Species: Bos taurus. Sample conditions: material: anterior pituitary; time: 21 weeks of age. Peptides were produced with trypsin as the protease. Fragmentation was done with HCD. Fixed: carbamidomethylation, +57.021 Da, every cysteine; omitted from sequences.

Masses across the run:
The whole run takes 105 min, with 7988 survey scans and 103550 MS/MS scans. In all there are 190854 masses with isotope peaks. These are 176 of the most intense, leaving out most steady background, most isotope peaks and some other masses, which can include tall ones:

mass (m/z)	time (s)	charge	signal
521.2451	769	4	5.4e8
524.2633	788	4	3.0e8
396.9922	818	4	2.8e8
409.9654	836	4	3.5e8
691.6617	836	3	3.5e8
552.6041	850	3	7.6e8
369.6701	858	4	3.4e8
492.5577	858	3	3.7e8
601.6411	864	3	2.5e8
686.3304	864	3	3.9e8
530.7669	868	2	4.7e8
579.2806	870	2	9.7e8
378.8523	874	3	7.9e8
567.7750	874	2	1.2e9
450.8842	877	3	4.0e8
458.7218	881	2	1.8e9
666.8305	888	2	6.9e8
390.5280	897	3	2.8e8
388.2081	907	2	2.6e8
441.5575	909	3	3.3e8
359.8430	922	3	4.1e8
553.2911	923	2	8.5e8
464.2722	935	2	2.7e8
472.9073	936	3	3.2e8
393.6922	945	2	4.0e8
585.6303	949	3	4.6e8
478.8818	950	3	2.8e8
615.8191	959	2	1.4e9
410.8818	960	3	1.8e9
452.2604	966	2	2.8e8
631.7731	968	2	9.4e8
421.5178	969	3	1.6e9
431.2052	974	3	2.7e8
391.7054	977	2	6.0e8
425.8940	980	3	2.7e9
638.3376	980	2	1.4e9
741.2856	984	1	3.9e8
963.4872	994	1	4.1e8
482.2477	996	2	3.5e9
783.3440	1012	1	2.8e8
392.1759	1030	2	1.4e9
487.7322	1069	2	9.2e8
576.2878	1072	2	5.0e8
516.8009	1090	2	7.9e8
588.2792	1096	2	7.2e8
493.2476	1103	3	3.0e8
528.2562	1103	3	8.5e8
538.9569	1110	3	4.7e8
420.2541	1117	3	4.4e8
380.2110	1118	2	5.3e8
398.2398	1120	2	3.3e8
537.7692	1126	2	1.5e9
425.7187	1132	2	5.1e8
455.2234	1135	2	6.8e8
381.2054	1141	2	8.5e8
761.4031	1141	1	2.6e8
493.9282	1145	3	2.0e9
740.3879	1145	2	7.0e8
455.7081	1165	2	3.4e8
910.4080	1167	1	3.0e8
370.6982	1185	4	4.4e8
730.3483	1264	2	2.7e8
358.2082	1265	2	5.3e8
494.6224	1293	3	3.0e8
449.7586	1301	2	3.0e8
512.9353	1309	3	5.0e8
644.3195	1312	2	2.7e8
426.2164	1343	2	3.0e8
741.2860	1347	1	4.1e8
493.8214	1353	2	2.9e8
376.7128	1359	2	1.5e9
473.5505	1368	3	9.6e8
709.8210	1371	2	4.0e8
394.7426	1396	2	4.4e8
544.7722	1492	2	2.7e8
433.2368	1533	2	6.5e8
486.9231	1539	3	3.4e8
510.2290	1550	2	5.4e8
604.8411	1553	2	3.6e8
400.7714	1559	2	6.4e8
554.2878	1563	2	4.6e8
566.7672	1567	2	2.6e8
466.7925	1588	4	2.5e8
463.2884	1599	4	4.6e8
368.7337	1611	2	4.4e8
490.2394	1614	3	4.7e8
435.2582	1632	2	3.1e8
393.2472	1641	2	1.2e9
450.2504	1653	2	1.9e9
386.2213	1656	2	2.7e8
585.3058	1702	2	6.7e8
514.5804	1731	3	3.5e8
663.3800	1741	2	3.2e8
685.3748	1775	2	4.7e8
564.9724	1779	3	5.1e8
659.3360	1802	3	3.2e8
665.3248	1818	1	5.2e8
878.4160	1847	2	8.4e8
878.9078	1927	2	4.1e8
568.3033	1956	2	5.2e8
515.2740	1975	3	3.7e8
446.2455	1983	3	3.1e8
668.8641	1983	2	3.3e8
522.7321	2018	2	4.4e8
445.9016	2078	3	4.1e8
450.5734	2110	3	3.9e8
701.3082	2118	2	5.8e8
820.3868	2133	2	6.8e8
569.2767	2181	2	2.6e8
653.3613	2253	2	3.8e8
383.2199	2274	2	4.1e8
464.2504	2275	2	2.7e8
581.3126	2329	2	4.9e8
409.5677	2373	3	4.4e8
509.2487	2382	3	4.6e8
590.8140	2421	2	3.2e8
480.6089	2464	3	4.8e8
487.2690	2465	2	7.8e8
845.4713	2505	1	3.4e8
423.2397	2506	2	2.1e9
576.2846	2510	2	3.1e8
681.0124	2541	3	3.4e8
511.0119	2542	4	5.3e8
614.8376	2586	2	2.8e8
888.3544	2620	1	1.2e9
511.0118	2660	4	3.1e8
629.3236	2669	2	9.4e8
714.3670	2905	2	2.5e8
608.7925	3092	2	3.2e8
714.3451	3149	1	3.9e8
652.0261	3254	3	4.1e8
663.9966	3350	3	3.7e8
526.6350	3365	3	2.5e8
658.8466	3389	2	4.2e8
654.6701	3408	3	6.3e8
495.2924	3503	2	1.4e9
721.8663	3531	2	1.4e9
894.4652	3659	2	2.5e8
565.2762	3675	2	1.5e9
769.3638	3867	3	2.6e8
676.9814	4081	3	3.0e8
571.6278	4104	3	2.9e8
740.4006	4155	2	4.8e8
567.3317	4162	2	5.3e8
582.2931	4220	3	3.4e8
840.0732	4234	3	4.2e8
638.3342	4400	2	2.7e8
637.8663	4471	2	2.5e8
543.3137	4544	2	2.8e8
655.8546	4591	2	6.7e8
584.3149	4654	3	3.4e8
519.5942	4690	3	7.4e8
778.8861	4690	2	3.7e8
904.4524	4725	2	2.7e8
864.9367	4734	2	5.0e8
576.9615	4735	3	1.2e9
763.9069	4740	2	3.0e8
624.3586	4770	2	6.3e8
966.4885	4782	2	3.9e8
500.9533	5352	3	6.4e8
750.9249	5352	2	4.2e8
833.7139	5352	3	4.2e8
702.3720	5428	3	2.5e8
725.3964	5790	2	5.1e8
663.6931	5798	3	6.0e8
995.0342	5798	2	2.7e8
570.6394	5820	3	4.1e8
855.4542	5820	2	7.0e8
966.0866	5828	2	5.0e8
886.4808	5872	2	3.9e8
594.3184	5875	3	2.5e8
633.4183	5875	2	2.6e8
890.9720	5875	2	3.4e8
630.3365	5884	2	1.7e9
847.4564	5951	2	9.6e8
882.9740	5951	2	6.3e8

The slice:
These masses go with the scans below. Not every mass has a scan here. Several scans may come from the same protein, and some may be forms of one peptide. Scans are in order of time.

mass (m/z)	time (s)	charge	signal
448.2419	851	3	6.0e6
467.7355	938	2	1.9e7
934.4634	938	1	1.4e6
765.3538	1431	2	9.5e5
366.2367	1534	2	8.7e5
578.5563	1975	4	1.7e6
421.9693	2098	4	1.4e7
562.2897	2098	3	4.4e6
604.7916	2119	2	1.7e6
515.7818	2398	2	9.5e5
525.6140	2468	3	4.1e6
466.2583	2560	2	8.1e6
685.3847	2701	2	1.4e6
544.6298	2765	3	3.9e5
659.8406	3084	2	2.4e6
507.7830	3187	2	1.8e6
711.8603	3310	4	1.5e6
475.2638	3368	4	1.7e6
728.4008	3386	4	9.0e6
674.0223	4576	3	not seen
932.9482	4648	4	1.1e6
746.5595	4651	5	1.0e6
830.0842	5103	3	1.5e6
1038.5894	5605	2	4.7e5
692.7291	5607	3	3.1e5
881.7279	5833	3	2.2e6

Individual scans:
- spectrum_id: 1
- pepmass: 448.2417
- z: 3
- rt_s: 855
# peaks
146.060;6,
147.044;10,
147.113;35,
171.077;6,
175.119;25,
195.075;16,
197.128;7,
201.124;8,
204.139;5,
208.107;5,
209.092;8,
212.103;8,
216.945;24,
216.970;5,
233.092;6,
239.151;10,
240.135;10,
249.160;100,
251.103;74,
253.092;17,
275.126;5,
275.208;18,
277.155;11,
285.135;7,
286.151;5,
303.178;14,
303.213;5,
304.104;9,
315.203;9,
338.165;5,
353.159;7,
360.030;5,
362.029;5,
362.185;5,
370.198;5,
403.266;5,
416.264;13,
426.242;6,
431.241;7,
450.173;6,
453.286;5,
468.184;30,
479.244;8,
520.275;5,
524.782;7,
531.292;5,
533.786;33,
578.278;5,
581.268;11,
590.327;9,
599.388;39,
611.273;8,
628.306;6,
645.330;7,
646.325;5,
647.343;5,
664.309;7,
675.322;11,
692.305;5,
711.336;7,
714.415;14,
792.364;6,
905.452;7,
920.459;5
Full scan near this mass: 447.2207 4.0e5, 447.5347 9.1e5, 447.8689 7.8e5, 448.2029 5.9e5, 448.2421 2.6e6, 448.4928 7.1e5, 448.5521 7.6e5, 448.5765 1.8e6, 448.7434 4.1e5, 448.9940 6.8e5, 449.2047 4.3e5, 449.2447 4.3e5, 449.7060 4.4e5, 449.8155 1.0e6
Assigned peaks:
mz,ion
147.113,y1 +K
275.208,y2 +K
403.266,y3 +Q
599.388,y5 +PV
714.415,y6 +D
426.242,y7 2+ +H
533.786,y10 2+ +GGT
590.327,y11 2+ +L
277.155,b2 +YL
524.782,y10-H2O 2+
249.160,a2
353.159,internal GGTH
453.286,internal PVQK
Ranking:
- YLGGTHDPVQKK (confident)
Source protein: Carboxylic ester hydrolase (BREH1, F6RL89)

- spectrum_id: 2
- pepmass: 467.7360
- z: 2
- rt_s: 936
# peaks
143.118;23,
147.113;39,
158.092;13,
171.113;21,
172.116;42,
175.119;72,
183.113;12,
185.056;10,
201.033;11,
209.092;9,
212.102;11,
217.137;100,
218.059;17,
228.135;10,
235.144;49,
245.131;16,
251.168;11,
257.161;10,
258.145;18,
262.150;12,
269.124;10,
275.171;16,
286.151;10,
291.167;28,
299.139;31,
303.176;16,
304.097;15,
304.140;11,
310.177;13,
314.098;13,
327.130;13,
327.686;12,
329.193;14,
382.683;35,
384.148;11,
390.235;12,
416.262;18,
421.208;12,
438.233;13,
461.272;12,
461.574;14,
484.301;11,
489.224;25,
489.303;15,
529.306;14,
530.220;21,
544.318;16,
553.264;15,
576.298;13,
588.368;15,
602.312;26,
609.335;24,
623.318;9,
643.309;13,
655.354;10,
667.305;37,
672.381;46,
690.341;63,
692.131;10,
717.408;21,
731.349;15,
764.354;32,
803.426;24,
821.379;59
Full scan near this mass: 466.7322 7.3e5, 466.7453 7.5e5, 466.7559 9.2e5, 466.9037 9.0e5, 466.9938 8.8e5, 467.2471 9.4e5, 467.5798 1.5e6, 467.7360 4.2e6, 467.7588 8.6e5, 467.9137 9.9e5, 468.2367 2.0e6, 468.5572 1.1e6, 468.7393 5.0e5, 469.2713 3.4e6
Assigned peaks:
mz,ion
147.113,y1 +K
291.167,y3 +SG
390.235,y4 +V
489.303,y5 +V
588.368,y6 +V
717.408,y7 +E
218.059,b2 +GC
Ranking:
- GCEVVVSGK (fairly confident)
Source protein: Small ribosomal subunit protein uS3 (RPS3, Q3T169)

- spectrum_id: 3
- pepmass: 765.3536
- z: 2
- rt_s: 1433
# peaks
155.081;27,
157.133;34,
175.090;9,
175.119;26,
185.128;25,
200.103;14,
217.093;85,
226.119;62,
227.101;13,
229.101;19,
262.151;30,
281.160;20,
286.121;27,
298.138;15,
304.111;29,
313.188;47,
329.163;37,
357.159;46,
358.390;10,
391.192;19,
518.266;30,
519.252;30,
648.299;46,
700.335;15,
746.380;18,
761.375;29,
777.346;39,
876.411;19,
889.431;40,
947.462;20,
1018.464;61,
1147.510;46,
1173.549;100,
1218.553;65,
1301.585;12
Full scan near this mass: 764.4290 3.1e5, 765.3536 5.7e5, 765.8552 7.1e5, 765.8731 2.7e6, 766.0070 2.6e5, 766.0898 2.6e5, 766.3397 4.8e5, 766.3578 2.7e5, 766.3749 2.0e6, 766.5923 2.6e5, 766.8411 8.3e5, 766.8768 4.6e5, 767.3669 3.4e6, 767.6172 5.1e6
Assigned peaks:
mz,ion
175.119,y1 +R
262.151,y2 +S
518.266,y6
777.346,y9 +SGD
876.411,y10 +V
947.462,y11 +A
1173.549,y13 +PE
229.101,b2 +MP
286.121,b3 +G
357.159,b4 +A
329.163,a4
200.103,internal AGA
226.119,internal PGA
298.138,internal APE
Ranking:
- MPGAPEAVSGDGAGASR (confident)
Source protein: Rho-associated protein kinase 2 (ROCK2, Q28021)
Likely interfering peptide: LAQAEEQLEQESR/2 at m/z 765.87, with b2 185.128, b3 313.188, y3 391.192, y4 519.252, y5 648.299, y6 761.375, y7 889.431, y10 1218.553

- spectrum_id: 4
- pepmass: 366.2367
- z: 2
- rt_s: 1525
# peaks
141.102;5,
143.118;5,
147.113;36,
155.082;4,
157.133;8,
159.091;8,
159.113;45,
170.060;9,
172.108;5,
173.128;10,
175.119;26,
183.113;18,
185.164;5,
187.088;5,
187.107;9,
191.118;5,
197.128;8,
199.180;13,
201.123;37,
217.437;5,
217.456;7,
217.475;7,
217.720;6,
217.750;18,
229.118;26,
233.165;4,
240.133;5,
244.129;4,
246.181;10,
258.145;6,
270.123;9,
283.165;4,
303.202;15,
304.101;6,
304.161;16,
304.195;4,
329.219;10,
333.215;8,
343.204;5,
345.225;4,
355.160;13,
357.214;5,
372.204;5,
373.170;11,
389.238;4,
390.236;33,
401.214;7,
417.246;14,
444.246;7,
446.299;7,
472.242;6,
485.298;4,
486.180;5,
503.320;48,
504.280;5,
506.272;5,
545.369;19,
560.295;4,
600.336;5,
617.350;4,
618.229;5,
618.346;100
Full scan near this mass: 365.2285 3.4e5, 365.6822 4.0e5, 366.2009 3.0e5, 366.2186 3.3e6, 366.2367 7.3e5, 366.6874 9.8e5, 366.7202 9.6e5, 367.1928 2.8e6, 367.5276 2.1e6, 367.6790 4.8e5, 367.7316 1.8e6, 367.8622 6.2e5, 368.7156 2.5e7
Assigned peaks:
mz,ion
147.113,y1 +K
246.181,y2 +V
333.215,y3 +S
446.299,y4 +I
545.369,y5 +V
187.107,b2 +SV
159.113,a2
Ranking:
- SVVISVK (fairly confident)
Source protein: TBC1 domain family member 8B (TBC1D8B, F1MSJ6)

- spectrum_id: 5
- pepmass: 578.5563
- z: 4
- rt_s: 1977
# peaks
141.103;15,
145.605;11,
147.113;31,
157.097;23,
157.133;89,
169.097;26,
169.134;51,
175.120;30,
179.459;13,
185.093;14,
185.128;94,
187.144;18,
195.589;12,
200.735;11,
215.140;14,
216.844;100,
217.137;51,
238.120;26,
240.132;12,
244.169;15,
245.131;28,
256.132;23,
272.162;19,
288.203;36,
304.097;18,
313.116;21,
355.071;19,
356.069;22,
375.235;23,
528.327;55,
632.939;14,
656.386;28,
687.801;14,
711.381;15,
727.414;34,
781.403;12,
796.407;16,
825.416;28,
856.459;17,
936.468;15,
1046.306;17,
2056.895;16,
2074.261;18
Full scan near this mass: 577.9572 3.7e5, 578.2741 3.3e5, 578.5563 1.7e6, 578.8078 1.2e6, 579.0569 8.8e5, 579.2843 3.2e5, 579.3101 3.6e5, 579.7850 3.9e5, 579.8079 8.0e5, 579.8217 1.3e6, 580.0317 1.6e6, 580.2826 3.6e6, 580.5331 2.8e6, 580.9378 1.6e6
Assigned peaks:
mz,ion
147.113,y1 +K
244.169,y2 +P
528.327,y5 +GAR
656.386,y6 +Q
727.414,y7 +A
856.459,y8 +E
936.468,y18 2+
185.128,b2 +LA
272.162,b3 +S
711.381,b8
157.133,a2
238.120,internal ASP-H2O
256.132,internal ASP
Ranking:
- LASPAAAEKPDLAGYEAQGARPK (fairly confident)
Source protein: G-protein-signaling modulator 1 (GPSM1, A0A3Q1MKT3)

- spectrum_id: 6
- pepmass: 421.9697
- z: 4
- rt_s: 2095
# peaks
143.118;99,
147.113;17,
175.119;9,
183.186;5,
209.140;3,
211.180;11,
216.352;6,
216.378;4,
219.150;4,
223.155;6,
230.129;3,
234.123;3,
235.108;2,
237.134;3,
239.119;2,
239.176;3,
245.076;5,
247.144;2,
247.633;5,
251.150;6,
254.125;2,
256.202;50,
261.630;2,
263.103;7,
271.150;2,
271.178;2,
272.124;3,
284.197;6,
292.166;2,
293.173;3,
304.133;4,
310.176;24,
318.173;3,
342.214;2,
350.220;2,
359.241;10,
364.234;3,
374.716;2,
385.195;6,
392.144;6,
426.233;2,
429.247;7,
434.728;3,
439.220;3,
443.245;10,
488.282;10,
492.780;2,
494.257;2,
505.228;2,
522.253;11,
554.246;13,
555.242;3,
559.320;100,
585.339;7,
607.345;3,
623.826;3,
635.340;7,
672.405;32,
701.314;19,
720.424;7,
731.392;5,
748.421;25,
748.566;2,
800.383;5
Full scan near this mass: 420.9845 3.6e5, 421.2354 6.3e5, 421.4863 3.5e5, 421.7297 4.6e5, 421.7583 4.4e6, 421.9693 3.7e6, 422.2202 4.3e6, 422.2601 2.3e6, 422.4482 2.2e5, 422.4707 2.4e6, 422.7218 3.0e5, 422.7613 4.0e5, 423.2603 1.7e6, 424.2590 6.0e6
Assigned peaks:
mz,ion
147.113,y1 +K
310.176,y2 +Y
439.220,y3 +E
554.246,y4 +D
701.314,y5 +F
800.383,y6 +V
271.150,b2 +NR
385.195,b3 +N
522.253,b4 +H
261.630,b4 2+
635.340,b5 +L
318.173,b5 2+
748.421,b6 +L
374.716,b6 2+
443.245,b7 2+ +H
492.780,b8 2+ +V
623.826,b10 2+ +FD
292.166,y2-H2O
254.125,b2-NH3
505.228,b4-NH3
731.392,b6-NH3
434.728,b7-NH3 2+
494.257,a4
607.345,a5
720.424,a6
350.220,internal LHV
364.234,internal HLL
392.144,internal FDE
Ranking:
- NRNHLLHVFDEYK (confident)
Source protein: Annexin A4 (ANXA4, P13214)

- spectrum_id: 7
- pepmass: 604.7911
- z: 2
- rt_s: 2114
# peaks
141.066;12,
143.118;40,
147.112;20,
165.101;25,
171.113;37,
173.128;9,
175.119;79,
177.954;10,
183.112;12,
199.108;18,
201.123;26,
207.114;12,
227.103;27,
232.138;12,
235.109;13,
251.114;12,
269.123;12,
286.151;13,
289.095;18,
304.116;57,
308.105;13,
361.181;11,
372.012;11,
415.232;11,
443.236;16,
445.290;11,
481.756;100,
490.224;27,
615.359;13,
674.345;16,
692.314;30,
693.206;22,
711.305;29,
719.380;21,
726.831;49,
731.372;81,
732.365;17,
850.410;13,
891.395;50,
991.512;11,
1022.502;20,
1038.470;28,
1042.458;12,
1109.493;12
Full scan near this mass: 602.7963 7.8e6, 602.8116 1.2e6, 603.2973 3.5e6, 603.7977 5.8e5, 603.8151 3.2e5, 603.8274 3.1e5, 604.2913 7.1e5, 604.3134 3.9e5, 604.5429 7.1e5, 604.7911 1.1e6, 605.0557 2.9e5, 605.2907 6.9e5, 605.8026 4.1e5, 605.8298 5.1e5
Assigned peaks:
mz,ion
175.119,y1 +R
232.138,y2 +G
361.181,y3 +E
490.224,y4 +E
674.345,y6 +AI
731.372,y7 +G
891.395,y8 +C
1038.470,y9 +F
1109.493,y10 +A
171.113,b2 +VA
143.118,a2
289.095,internal CGA
Ranking:
- VAFCGAIEEGR (confident)
Source protein: Aldehyde dehydrogenase family 16 member A1 (ALDH16A1, A6QR56)

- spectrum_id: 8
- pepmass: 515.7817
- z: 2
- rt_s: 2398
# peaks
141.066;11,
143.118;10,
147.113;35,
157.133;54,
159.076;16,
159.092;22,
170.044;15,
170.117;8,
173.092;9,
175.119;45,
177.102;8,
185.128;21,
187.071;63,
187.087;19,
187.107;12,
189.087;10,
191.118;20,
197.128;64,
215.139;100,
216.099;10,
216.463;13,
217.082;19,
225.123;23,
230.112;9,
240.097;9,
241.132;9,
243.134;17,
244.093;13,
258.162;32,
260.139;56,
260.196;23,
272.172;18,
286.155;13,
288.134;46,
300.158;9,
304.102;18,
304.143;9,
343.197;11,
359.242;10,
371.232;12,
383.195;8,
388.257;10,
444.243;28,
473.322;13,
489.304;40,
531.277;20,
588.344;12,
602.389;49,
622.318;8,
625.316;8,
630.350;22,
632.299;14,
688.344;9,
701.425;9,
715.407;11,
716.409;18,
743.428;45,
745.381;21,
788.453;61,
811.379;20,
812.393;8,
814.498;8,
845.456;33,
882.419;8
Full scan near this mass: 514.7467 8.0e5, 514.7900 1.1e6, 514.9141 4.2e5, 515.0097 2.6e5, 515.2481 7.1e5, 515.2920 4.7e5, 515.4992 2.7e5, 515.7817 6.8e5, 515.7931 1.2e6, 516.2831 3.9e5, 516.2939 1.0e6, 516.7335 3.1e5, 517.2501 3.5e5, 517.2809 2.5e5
Assigned peaks:
mz,ion
147.113,y1 +K
444.243,y4 +PAE
531.277,y5 +S
630.350,y6 +V
743.428,y7 +I
288.134,b2 +TW
260.139,a2
159.092,imm(W)
Ranking:
- TWIVSPAEK (confident)
Source protein: Epidermal growth factor receptor substrate 15 (EPS15, A0AAA9T353)

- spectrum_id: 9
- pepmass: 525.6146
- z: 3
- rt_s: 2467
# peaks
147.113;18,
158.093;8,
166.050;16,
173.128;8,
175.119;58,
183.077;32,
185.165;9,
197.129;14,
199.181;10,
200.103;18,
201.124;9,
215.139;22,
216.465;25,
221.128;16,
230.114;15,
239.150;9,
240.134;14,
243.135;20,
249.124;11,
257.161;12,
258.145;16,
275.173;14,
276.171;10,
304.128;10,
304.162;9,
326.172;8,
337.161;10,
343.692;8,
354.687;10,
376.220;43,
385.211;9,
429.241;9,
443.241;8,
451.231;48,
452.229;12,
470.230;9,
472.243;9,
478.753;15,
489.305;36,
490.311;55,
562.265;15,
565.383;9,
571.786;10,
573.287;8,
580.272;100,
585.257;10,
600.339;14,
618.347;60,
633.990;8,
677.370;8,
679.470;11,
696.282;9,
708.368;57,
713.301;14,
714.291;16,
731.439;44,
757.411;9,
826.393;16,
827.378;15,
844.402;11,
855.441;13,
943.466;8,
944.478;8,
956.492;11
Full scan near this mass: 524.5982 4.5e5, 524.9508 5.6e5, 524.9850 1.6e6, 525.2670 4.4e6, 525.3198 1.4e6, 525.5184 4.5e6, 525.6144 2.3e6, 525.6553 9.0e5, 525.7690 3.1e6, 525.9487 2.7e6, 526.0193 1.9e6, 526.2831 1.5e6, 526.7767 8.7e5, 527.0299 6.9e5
Assigned peaks:
mz,ion
147.113,y1 +K
275.173,y2 +Q
376.220,y3 +T
489.305,y4 +I
618.347,y5 +E
731.439,y6 +L
257.161,b2 +QK
844.402,b7
258.145,y2-NH3
600.339,y5-H2O
239.150,b2-H2O
240.134,b2-NH3
470.230,b4-NH3
585.257,b5-NH3
714.291,b6-NH3
826.393,b7-H2O
827.378,b7-NH3
472.243,internal EITQ
Ranking:
- QKTEDELLEITQK (confident)
Source protein: Carboxylic ester hydrolase (BREH1, F6RL89)

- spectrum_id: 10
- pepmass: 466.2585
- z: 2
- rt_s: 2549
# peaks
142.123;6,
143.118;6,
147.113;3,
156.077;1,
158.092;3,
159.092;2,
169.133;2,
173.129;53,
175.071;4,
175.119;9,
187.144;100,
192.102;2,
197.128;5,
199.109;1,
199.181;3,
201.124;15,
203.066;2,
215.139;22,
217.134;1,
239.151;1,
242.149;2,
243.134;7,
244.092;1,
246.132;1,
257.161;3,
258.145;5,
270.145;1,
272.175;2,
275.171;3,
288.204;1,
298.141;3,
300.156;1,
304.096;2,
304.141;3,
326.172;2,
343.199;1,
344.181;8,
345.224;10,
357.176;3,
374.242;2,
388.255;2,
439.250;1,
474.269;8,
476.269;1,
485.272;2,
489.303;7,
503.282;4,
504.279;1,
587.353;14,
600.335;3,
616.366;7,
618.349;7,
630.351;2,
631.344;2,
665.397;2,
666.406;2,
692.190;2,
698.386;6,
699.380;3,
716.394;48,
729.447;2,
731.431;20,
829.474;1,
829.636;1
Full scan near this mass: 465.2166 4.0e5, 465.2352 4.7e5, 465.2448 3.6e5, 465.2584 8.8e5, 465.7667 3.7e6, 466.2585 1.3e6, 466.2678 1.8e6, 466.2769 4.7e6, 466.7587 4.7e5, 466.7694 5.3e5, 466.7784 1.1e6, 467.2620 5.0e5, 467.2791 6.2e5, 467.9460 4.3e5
Assigned peaks:
mz,ion
147.113,y1 +K
275.171,y2 +Q
388.255,y3 +L
489.303,y4 +T
618.349,y5 +E
731.431,y6 +L
257.161,y2-H2O
258.145,y2-NH3
600.335,y5-H2O
Ranking:
- AELETLQK (fairly confident)
Source protein: DnaJ homolog subfamily C member 1 (DNAJC1, F1MJX8)
Likely interfering peptide: TIEIEGLR/2 at m/z 465.77, with y1 175.119, b2 215.139, y2 288.204, b3 344.181, y3 345.224, y4 474.269, y5 587.353, y6 716.394, y7 829.474

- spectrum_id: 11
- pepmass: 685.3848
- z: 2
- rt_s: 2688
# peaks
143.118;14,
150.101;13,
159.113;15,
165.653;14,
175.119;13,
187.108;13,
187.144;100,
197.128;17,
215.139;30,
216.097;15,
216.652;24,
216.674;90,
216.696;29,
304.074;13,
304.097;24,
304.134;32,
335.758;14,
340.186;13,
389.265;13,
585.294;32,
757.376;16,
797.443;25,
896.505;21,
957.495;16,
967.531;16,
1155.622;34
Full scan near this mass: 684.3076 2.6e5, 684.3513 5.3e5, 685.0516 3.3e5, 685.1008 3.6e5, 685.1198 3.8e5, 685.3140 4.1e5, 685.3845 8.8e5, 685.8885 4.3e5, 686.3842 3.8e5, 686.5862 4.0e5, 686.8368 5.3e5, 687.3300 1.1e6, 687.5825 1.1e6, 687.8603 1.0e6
Assigned peaks:
mz,ion
175.119,y1 +R
585.294,y4 +HCL
797.443,y6 +LV
896.505,y7 +V
1155.622,y10 +TSA
215.139,b2 +TI
197.128,b2-H2O
187.144,a2
Ranking:
- TITSAVLVHCLR (fairly confident)
Source protein: Carboxylic ester hydrolase (BREH1, F6RL89)

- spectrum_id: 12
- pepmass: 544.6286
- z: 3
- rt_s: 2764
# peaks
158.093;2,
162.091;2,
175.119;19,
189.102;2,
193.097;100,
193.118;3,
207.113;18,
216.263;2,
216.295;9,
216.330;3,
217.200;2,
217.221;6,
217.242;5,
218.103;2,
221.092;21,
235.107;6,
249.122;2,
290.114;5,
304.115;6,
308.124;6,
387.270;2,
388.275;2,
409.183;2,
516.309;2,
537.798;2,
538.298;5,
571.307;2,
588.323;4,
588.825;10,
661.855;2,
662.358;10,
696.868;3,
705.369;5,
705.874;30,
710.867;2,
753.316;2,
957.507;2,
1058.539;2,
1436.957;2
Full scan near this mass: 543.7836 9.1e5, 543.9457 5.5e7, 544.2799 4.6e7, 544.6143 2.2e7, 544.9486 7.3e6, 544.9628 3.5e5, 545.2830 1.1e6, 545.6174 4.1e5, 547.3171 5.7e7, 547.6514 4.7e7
Assigned peaks: -
Ranking: unassigned

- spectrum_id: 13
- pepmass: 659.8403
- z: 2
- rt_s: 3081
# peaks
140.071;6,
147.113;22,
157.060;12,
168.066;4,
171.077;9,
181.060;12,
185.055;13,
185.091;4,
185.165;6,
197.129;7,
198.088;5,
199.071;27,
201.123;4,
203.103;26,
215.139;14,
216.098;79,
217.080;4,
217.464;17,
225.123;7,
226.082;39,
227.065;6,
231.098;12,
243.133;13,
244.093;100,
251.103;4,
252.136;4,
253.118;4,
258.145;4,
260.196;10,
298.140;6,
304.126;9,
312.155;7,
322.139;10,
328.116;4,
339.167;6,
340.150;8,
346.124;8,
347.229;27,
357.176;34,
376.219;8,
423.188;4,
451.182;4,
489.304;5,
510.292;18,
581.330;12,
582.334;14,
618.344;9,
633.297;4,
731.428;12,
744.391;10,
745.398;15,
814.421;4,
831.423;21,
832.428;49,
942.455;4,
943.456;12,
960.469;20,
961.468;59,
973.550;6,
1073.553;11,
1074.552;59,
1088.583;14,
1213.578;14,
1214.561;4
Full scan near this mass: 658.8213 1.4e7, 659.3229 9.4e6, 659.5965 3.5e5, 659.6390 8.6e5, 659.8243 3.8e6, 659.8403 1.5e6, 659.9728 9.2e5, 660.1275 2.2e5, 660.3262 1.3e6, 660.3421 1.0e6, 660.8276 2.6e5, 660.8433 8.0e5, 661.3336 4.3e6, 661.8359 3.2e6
Compared with scan 9, the neutral mass is about 256.16 Da lighter. The peaks in common include that scan's y1, y3, y4, y5 and y6.
Assigned peaks:
mz,ion
147.113,y1 +K
376.219,y3 +TQ
489.304,y4 +I
618.344,y5 +E
731.428,y6 +L
973.550,y8 +EL
1088.583,y9 +D
231.098,b2 +TE
346.124,b3 +D
943.456,b8
258.145,y2-NH3
328.116,b3-H2O
203.103,a2
Ranking:
- TEDELLEITQK (fairly confident)
Source protein: Carboxylic ester hydrolase (BREH1, F6RL89)

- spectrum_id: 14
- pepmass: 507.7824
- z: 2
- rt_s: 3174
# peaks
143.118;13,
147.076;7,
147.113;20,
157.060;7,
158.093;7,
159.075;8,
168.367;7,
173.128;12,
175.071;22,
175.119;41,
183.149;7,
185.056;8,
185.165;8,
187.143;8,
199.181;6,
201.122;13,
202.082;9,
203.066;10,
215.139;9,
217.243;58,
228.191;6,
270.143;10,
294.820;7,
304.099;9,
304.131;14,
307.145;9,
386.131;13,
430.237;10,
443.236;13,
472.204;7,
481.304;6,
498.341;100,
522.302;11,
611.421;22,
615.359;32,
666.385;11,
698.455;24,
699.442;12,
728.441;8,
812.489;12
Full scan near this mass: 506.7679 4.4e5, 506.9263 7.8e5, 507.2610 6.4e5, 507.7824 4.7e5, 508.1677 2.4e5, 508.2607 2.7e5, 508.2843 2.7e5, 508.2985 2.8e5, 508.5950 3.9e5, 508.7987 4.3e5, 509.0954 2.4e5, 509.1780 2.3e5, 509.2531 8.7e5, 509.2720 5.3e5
Assigned peaks:
mz,ion
175.119,y1 +R
498.341,y4 +PLL
611.421,y5 +L
698.455,y6 +S
812.489,y7 +N
203.066,b2 +DS
158.093,y1-NH3
481.304,y4-NH3
185.056,b2-H2O
386.131,b4-H2O
175.071,a2
173.128,internal SL-CO
201.122,internal SL
202.082,internal SN
Ranking:
- DSNSLPLLR (confident)
Source protein: Transmembrane protein 33 (TMEM33, A0ABI0P2V6)

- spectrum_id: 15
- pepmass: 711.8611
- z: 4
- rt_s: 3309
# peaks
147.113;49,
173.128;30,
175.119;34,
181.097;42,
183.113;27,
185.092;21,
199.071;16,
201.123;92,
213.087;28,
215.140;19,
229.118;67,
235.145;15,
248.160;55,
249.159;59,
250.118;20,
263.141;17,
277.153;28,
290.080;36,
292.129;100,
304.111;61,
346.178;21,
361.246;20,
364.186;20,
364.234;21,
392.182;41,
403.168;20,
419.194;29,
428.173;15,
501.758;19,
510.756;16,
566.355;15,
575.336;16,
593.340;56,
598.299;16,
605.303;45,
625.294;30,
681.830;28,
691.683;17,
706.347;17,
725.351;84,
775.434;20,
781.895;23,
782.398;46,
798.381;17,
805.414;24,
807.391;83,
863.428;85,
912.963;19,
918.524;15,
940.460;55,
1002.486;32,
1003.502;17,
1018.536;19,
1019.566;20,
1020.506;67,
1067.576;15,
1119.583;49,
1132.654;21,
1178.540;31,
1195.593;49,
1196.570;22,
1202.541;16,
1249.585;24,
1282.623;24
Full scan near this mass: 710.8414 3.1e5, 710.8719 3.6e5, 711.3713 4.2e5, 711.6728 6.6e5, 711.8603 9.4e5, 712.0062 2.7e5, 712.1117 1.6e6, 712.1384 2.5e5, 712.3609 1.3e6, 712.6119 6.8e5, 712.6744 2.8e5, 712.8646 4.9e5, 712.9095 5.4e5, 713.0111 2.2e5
Assigned peaks:
mz,ion
147.113,y1 +K
248.160,y2 +T
361.246,y3 +I
775.434,y6 +REE
1178.540,y10
1249.585,y11 +A
625.294,y11 2+
681.830,y12 2+ +I
725.351,y13 2+ +S
781.895,y14 2+ +L
863.428,y15 2+ +Y
912.963,y16 2+ +V
364.234,b3 +ILH
593.340,b5 +QT
805.414,b7 +PD
1020.506,b9 +SQ
510.756,b9 2+
1119.583,b10 +V
1282.623,b11 +Y
575.336,b5-H2O
1002.486,b9-H2O
1003.502,b9-NH3
501.758,b9-H2O 2+
346.178,internal YLS-H2O
364.186,internal YLS
Ranking:
- ILHQTPDSQVYLSIACGADREEITK (confident)
Source protein: TBC1 domain family member 8B (TBC1D8B, F1MSJ6)
Likely interfering peptide: DLYQPSFSPASPHTPGFER/3 at m/z 711.67, with y1 175.119, b2 229.118, b3 392.182, y5 605.303, y6 706.347, y8 940.460

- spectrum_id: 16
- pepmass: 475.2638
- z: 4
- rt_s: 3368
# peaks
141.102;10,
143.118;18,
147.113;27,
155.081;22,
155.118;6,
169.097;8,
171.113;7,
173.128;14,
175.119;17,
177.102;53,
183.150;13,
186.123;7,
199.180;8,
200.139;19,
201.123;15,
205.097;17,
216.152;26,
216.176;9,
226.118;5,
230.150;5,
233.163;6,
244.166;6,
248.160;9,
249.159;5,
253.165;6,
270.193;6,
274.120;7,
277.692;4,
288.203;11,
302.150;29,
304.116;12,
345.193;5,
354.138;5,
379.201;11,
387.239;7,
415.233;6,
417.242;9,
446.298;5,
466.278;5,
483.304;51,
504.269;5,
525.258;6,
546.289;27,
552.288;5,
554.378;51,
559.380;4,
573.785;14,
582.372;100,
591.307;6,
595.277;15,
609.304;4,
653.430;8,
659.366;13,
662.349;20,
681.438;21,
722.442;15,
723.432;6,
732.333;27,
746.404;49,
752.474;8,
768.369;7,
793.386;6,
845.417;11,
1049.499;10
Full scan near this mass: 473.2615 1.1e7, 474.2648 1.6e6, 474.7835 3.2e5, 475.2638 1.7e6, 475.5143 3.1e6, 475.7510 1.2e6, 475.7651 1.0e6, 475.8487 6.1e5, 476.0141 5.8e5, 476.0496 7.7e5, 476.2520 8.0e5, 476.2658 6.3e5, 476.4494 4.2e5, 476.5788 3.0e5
Assigned peaks:
mz,ion
147.113,y1 +K
248.160,y2 +T
379.201,y3 +M
595.277,y5 +TD
732.333,y6 +H
845.417,y7 +I
1049.499,y9 +GF
525.258,y9 2+
573.785,y10 2+ +P
609.304,y11 2+ +A
270.193,b2 +IR
483.304,b4 +VN
582.372,b5 +V
681.438,b6 +V
752.474,b7 +A
230.150,y2-H2O
253.165,b2-NH3
466.278,b4-NH3
554.378,a5
226.118,internal APG
302.150,internal PGF
354.138,internal HTD
415.233,internal PGFI
Ranking:
- IRVNVVAPGFIHTDMTK (confident)
Source protein: 3-oxoacyl-[acyl-carrier-protein] reductase (CBR4, A4IFA7)

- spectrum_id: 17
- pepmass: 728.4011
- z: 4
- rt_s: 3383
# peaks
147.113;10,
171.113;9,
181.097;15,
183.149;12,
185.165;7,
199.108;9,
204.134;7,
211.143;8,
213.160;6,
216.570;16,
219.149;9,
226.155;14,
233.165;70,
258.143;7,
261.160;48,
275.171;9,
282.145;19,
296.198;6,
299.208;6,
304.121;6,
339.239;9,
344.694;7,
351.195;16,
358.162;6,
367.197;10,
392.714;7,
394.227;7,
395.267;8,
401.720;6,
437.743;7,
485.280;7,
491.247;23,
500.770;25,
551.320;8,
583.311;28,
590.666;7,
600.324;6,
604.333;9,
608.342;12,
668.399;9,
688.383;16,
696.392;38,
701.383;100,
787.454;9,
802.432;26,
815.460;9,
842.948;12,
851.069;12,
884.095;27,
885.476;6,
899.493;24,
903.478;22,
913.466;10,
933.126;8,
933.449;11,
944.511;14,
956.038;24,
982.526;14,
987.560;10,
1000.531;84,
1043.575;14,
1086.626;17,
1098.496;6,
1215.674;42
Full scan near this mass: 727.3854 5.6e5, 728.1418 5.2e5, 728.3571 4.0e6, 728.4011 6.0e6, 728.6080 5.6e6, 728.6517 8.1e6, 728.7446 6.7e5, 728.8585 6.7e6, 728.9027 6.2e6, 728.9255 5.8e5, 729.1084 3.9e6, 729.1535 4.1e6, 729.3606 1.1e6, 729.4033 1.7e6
Assigned peaks:
mz,ion
147.113,y1 +K
275.171,y2 +Q
491.247,y4 +SE
604.333,y5 +I
701.383,y6 +P
351.195,y6 2+
802.432,y7 +T
401.720,y7 2+
903.478,y8 +T
1000.531,y9 +P
500.770,y9 2+
226.155,b2 +KP
339.239,b3 +L
551.320,b5 +PD
688.383,b6 +H
344.694,b6 2+
787.454,b7 +V
394.227,b7 2+
437.743,b8 2+ +S
987.560,b9 +I
1086.626,b10 +V
1215.674,b11 +E
608.342,b11 2+
842.948,b15 2+
899.493,b16 2+ +I
956.038,b17 2+ +L
258.143,y2-NH3
392.714,y7-H2O 2+
885.476,y8-H2O
982.526,y9-H2O
485.280,b9-H2O 2+
171.113,internal PT-CO
181.097,internal PT-H2O
183.149,internal PL-CO
185.165,internal IV-CO
199.108,internal PT
211.143,internal PL
213.160,internal IV
358.162,internal DEI
583.311,internal PKDEI
696.392,internal PKDEIL
Ranking:
- KPLPDHVSIVEPKDEILPTTPISEQK (confident)
Source protein: Small ribosomal subunit protein uS3 (RPS3, Q3T169)

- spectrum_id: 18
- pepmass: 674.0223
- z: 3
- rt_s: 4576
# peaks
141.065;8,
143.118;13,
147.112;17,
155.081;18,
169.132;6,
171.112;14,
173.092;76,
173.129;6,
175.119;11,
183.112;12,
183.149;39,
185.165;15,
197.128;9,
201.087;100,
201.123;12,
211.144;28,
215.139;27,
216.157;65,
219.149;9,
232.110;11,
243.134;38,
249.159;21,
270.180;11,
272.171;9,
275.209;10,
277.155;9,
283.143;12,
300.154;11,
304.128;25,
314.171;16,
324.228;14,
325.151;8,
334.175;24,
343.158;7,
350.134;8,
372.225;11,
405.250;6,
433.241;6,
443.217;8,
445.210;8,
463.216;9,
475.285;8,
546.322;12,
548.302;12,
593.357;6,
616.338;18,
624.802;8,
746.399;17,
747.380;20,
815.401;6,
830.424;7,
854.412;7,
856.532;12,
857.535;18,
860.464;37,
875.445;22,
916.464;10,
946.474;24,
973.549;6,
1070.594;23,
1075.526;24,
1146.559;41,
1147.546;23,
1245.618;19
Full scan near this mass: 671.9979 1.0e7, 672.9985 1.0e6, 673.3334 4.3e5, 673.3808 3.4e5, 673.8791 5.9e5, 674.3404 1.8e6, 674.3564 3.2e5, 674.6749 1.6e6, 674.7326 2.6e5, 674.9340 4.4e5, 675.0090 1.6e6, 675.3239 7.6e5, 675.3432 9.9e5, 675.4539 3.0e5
Assigned peaks:
mz,ion
175.119,y1 +R
171.112,b2 +VA
300.154,b3 +E
463.216,b4 +Y
746.399,b7 +LAV
916.464,y15-H2O 2+
445.210,b4-H2O
143.118,a2
Ranking:
- VAEYLAVQFYALNYSLR (doubtful)
Source protein: Telomere length regulation protein TEL2 homolog (TELO2, E1B7I8), if the peptide is right
Likely interfering peptide: AELEYGLVAEAEAEAAEKK/3 at m/z 674.34, with y1 147.112, b2 201.087, y2 275.209, b3 314.171, y4 475.285, y5 546.322, b8 875.445, y9 946.474, b10 1075.526, b11 1146.559, y12 1245.618

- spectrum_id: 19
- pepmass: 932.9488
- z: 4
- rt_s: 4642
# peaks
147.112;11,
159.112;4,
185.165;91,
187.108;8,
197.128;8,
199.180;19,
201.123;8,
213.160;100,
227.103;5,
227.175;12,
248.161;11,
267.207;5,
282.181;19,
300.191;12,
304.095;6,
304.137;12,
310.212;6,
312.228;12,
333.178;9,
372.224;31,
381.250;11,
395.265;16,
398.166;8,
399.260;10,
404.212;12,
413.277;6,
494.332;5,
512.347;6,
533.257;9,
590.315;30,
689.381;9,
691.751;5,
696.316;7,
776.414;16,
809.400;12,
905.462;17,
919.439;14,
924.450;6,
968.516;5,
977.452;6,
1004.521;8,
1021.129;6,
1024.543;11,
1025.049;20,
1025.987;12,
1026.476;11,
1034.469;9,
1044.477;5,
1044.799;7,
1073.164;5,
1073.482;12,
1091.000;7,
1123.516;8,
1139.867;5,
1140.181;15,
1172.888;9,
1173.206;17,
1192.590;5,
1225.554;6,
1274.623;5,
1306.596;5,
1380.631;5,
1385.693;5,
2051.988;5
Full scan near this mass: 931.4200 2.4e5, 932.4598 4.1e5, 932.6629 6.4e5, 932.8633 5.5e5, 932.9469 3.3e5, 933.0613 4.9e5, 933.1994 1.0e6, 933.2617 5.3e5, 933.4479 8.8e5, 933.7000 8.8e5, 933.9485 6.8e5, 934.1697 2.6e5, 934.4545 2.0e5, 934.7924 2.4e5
Assigned peaks:
mz,ion
147.112,y1 +K
333.178,y3 +GE
404.212,y4 +A
533.257,y5 +E
696.316,y6 +Y
809.400,y7 +L
1123.516,y10 +AQD
919.439,y16 2+
1034.469,y18 2+ +DD
1091.000,y19 2+ +L
1073.164,y29 3+
1139.867,y31 3+ +SL
1172.888,y32 3+ +V
213.160,b2 +VL
312.228,b3 +V
399.260,b4 +S
512.347,b5 +L
1385.693,b14
381.250,b4-H2O
494.332,b5-H2O
185.165,a2
159.112,internal VS-CO
187.108,internal VS
201.123,internal SL
282.181,internal LVS-H2O
300.191,internal LVS
413.277,internal LVSL
Ranking:
- VLVSLSAGGRDESNYLDDALMRQDAQDLYEAGEK (fairly confident)
Source protein: Annexin A4 (ANXA4, P13214)

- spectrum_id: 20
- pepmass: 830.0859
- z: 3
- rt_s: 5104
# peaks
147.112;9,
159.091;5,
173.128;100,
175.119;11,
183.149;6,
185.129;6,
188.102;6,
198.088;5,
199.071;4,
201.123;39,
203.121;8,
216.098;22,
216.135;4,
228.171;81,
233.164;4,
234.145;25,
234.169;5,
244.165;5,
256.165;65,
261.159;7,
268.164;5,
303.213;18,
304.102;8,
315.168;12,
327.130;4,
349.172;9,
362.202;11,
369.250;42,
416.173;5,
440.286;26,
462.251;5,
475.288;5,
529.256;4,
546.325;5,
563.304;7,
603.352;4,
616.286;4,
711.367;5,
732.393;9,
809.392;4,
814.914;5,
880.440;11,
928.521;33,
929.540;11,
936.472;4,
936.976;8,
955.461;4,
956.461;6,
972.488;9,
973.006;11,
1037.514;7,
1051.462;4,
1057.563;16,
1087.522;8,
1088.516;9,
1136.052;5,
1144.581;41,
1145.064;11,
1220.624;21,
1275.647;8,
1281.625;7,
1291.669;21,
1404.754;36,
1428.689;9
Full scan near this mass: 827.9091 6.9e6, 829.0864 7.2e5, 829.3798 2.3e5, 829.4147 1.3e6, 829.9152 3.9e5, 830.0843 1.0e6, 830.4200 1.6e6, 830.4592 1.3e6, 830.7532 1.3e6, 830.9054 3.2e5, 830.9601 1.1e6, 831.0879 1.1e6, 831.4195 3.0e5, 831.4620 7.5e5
Assigned peaks:
mz,ion
147.112,y1 +K
234.145,y2 +S
349.172,y3 +D
462.251,y4 +L
563.304,y5 +T
1144.581,y10
1281.625,y11 +H
1428.689,y12 +F
814.914,y14 2+ +TV
880.440,y15 2+ +M
936.976,y16 2+ +L
972.488,y17 2+ +A
1087.522,y19 2+ +TE
201.123,b2 +TV
315.168,b3 +N
616.286,b6 +TEA
216.135,y2-H2O
1136.052,y20-NH3 2+
711.367,b7-H2O
173.128,a2
416.173,internal NTEA
Ranking:
- TVNTEALMTVFHPQNLETLDSK (confident)
Source protein: TBC1 domain family member 8B (TBC1D8B, F1MSJ6)

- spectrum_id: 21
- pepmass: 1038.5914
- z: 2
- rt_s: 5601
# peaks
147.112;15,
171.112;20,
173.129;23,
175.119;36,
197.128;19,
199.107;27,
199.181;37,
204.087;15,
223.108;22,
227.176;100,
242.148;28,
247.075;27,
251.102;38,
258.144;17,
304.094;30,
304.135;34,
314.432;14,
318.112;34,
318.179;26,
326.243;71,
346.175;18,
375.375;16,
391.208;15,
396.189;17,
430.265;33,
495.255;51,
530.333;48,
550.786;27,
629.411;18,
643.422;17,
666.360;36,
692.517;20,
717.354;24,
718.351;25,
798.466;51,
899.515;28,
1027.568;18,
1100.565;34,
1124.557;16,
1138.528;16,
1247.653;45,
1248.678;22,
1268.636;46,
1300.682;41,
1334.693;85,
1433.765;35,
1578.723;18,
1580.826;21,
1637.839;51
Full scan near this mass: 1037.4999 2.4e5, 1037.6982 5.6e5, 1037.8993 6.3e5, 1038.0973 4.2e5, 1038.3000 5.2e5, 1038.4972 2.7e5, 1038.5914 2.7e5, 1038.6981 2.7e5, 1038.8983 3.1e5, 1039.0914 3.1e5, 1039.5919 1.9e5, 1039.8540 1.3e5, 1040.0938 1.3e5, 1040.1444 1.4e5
Assigned peaks:
mz,ion
147.112,y1 +K
430.265,y4 +SPV
798.466,y8
899.515,y9 +T
1027.568,y10 +Q
1247.653,y12 +GY
1334.693,y13 +S
1433.765,y14 +V
1580.826,y15 +F
1637.839,y16 +G
227.176,b2 +LI
326.243,b3 +V
643.422,b6 +IGF
199.181,a2
258.144,internal GLS
318.179,internal IGF
Ranking:
- LIVIGFVSGYQTPTGLSPVK (confident)
Source protein: Prostaglandin reductase-3 (PTGR3, Q24K16)

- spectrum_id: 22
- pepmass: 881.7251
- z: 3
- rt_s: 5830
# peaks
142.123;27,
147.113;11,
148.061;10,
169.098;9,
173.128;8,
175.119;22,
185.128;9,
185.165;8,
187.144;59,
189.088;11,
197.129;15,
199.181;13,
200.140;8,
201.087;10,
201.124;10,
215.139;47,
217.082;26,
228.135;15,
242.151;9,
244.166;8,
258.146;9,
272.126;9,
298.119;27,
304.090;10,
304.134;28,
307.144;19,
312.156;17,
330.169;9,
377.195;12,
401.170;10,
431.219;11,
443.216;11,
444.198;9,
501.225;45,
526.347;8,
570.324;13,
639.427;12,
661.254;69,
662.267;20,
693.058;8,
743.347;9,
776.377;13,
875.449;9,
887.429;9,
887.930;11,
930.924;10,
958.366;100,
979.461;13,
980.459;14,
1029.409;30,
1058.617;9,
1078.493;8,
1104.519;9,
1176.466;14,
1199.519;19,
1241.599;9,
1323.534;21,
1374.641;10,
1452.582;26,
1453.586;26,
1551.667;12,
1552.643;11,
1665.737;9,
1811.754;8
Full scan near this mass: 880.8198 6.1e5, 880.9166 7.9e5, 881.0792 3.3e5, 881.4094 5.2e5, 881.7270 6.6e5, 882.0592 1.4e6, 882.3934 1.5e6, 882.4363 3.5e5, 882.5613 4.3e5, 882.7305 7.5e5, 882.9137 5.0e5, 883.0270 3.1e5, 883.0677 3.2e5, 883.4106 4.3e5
Assigned peaks: -
Ranking: unidentified

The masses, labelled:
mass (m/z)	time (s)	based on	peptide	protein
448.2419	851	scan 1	YLGGTHDPVQKK	BREH1
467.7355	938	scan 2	GCEVVVSGK	RPS3
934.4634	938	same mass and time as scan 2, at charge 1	GCEVVVSGK	RPS3
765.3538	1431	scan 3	MPGAPEAVSGDGAGASR	ROCK2
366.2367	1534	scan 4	SVVISVK	TBC1D8B
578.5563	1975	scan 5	LASPAAAEKPDLAGYEAQGARPK	GPSM1
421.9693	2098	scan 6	NRNHLLHVFDEYK	ANXA4
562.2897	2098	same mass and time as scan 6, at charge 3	NRNHLLHVFDEYK	ANXA4
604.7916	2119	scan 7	VAFCGAIEEGR	ALDH16A1
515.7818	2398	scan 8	TWIVSPAEK	EPS15
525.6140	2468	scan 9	QKTEDELLEITQK	BREH1
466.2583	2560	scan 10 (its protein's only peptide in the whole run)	AELETLQK	DNAJC1 (rests on one peptide)
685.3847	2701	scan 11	TITSAVLVHCLR	BREH1
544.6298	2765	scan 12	unknown	-
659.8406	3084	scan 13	TEDELLEITQK	BREH1
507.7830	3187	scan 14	DSNSLPLLR	TMEM33
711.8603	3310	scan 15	ILHQTPDSQVYLSIACGADREEITK	TBC1D8B
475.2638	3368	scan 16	IRVNVVAPGFIHTDMTK	CBR4
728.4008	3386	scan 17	KPLPDHVSIVEPKDEILPTTPISEQK	RPS3
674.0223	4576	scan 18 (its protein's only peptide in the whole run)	VAEYLAVQFYALNYSLR (only a guess)	TELO2, if the peptide is right (rests on one peptide)
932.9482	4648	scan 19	VLVSLSAGGRDESNYLDDALMRQDAQDLYEAGEK	ANXA4
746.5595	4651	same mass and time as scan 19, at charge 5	VLVSLSAGGRDESNYLDDALMRQDAQDLYEAGEK	ANXA4
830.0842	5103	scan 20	TVNTEALMTVFHPQNLETLDSK	TBC1D8B
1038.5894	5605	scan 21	LIVIGFVSGYQTPTGLSPVK	PTGR3
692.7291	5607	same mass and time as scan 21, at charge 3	LIVIGFVSGYQTPTGLSPVK	PTGR3
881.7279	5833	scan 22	unknown	-

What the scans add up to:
- Scans 1, 9, 11 and 13: 4 peptides of Carboxylic ester hydrolase (BREH1, F6RL89). These scans cover residues 276-300 and 403-414 of its 567 residues.
- Scans 2 and 17: 2 peptides of Small ribosomal subunit protein uS3 (RPS3, Q3T169). These scans cover residues 133-141 and 202-227 of its 243 residues.
- Scans 4, 15 and 20: 3 peptides of TBC1 domain family member 8B (TBC1D8B, F1MSJ6). These scans cover residues 65-89, 358-364 and 429-450 of its 1121 residues.
- Scans 6 and 19: 2 peptides of Annexin A4 (ANXA4, P13214). These scans cover residues 151-184 and 201-213 of its 319 residues.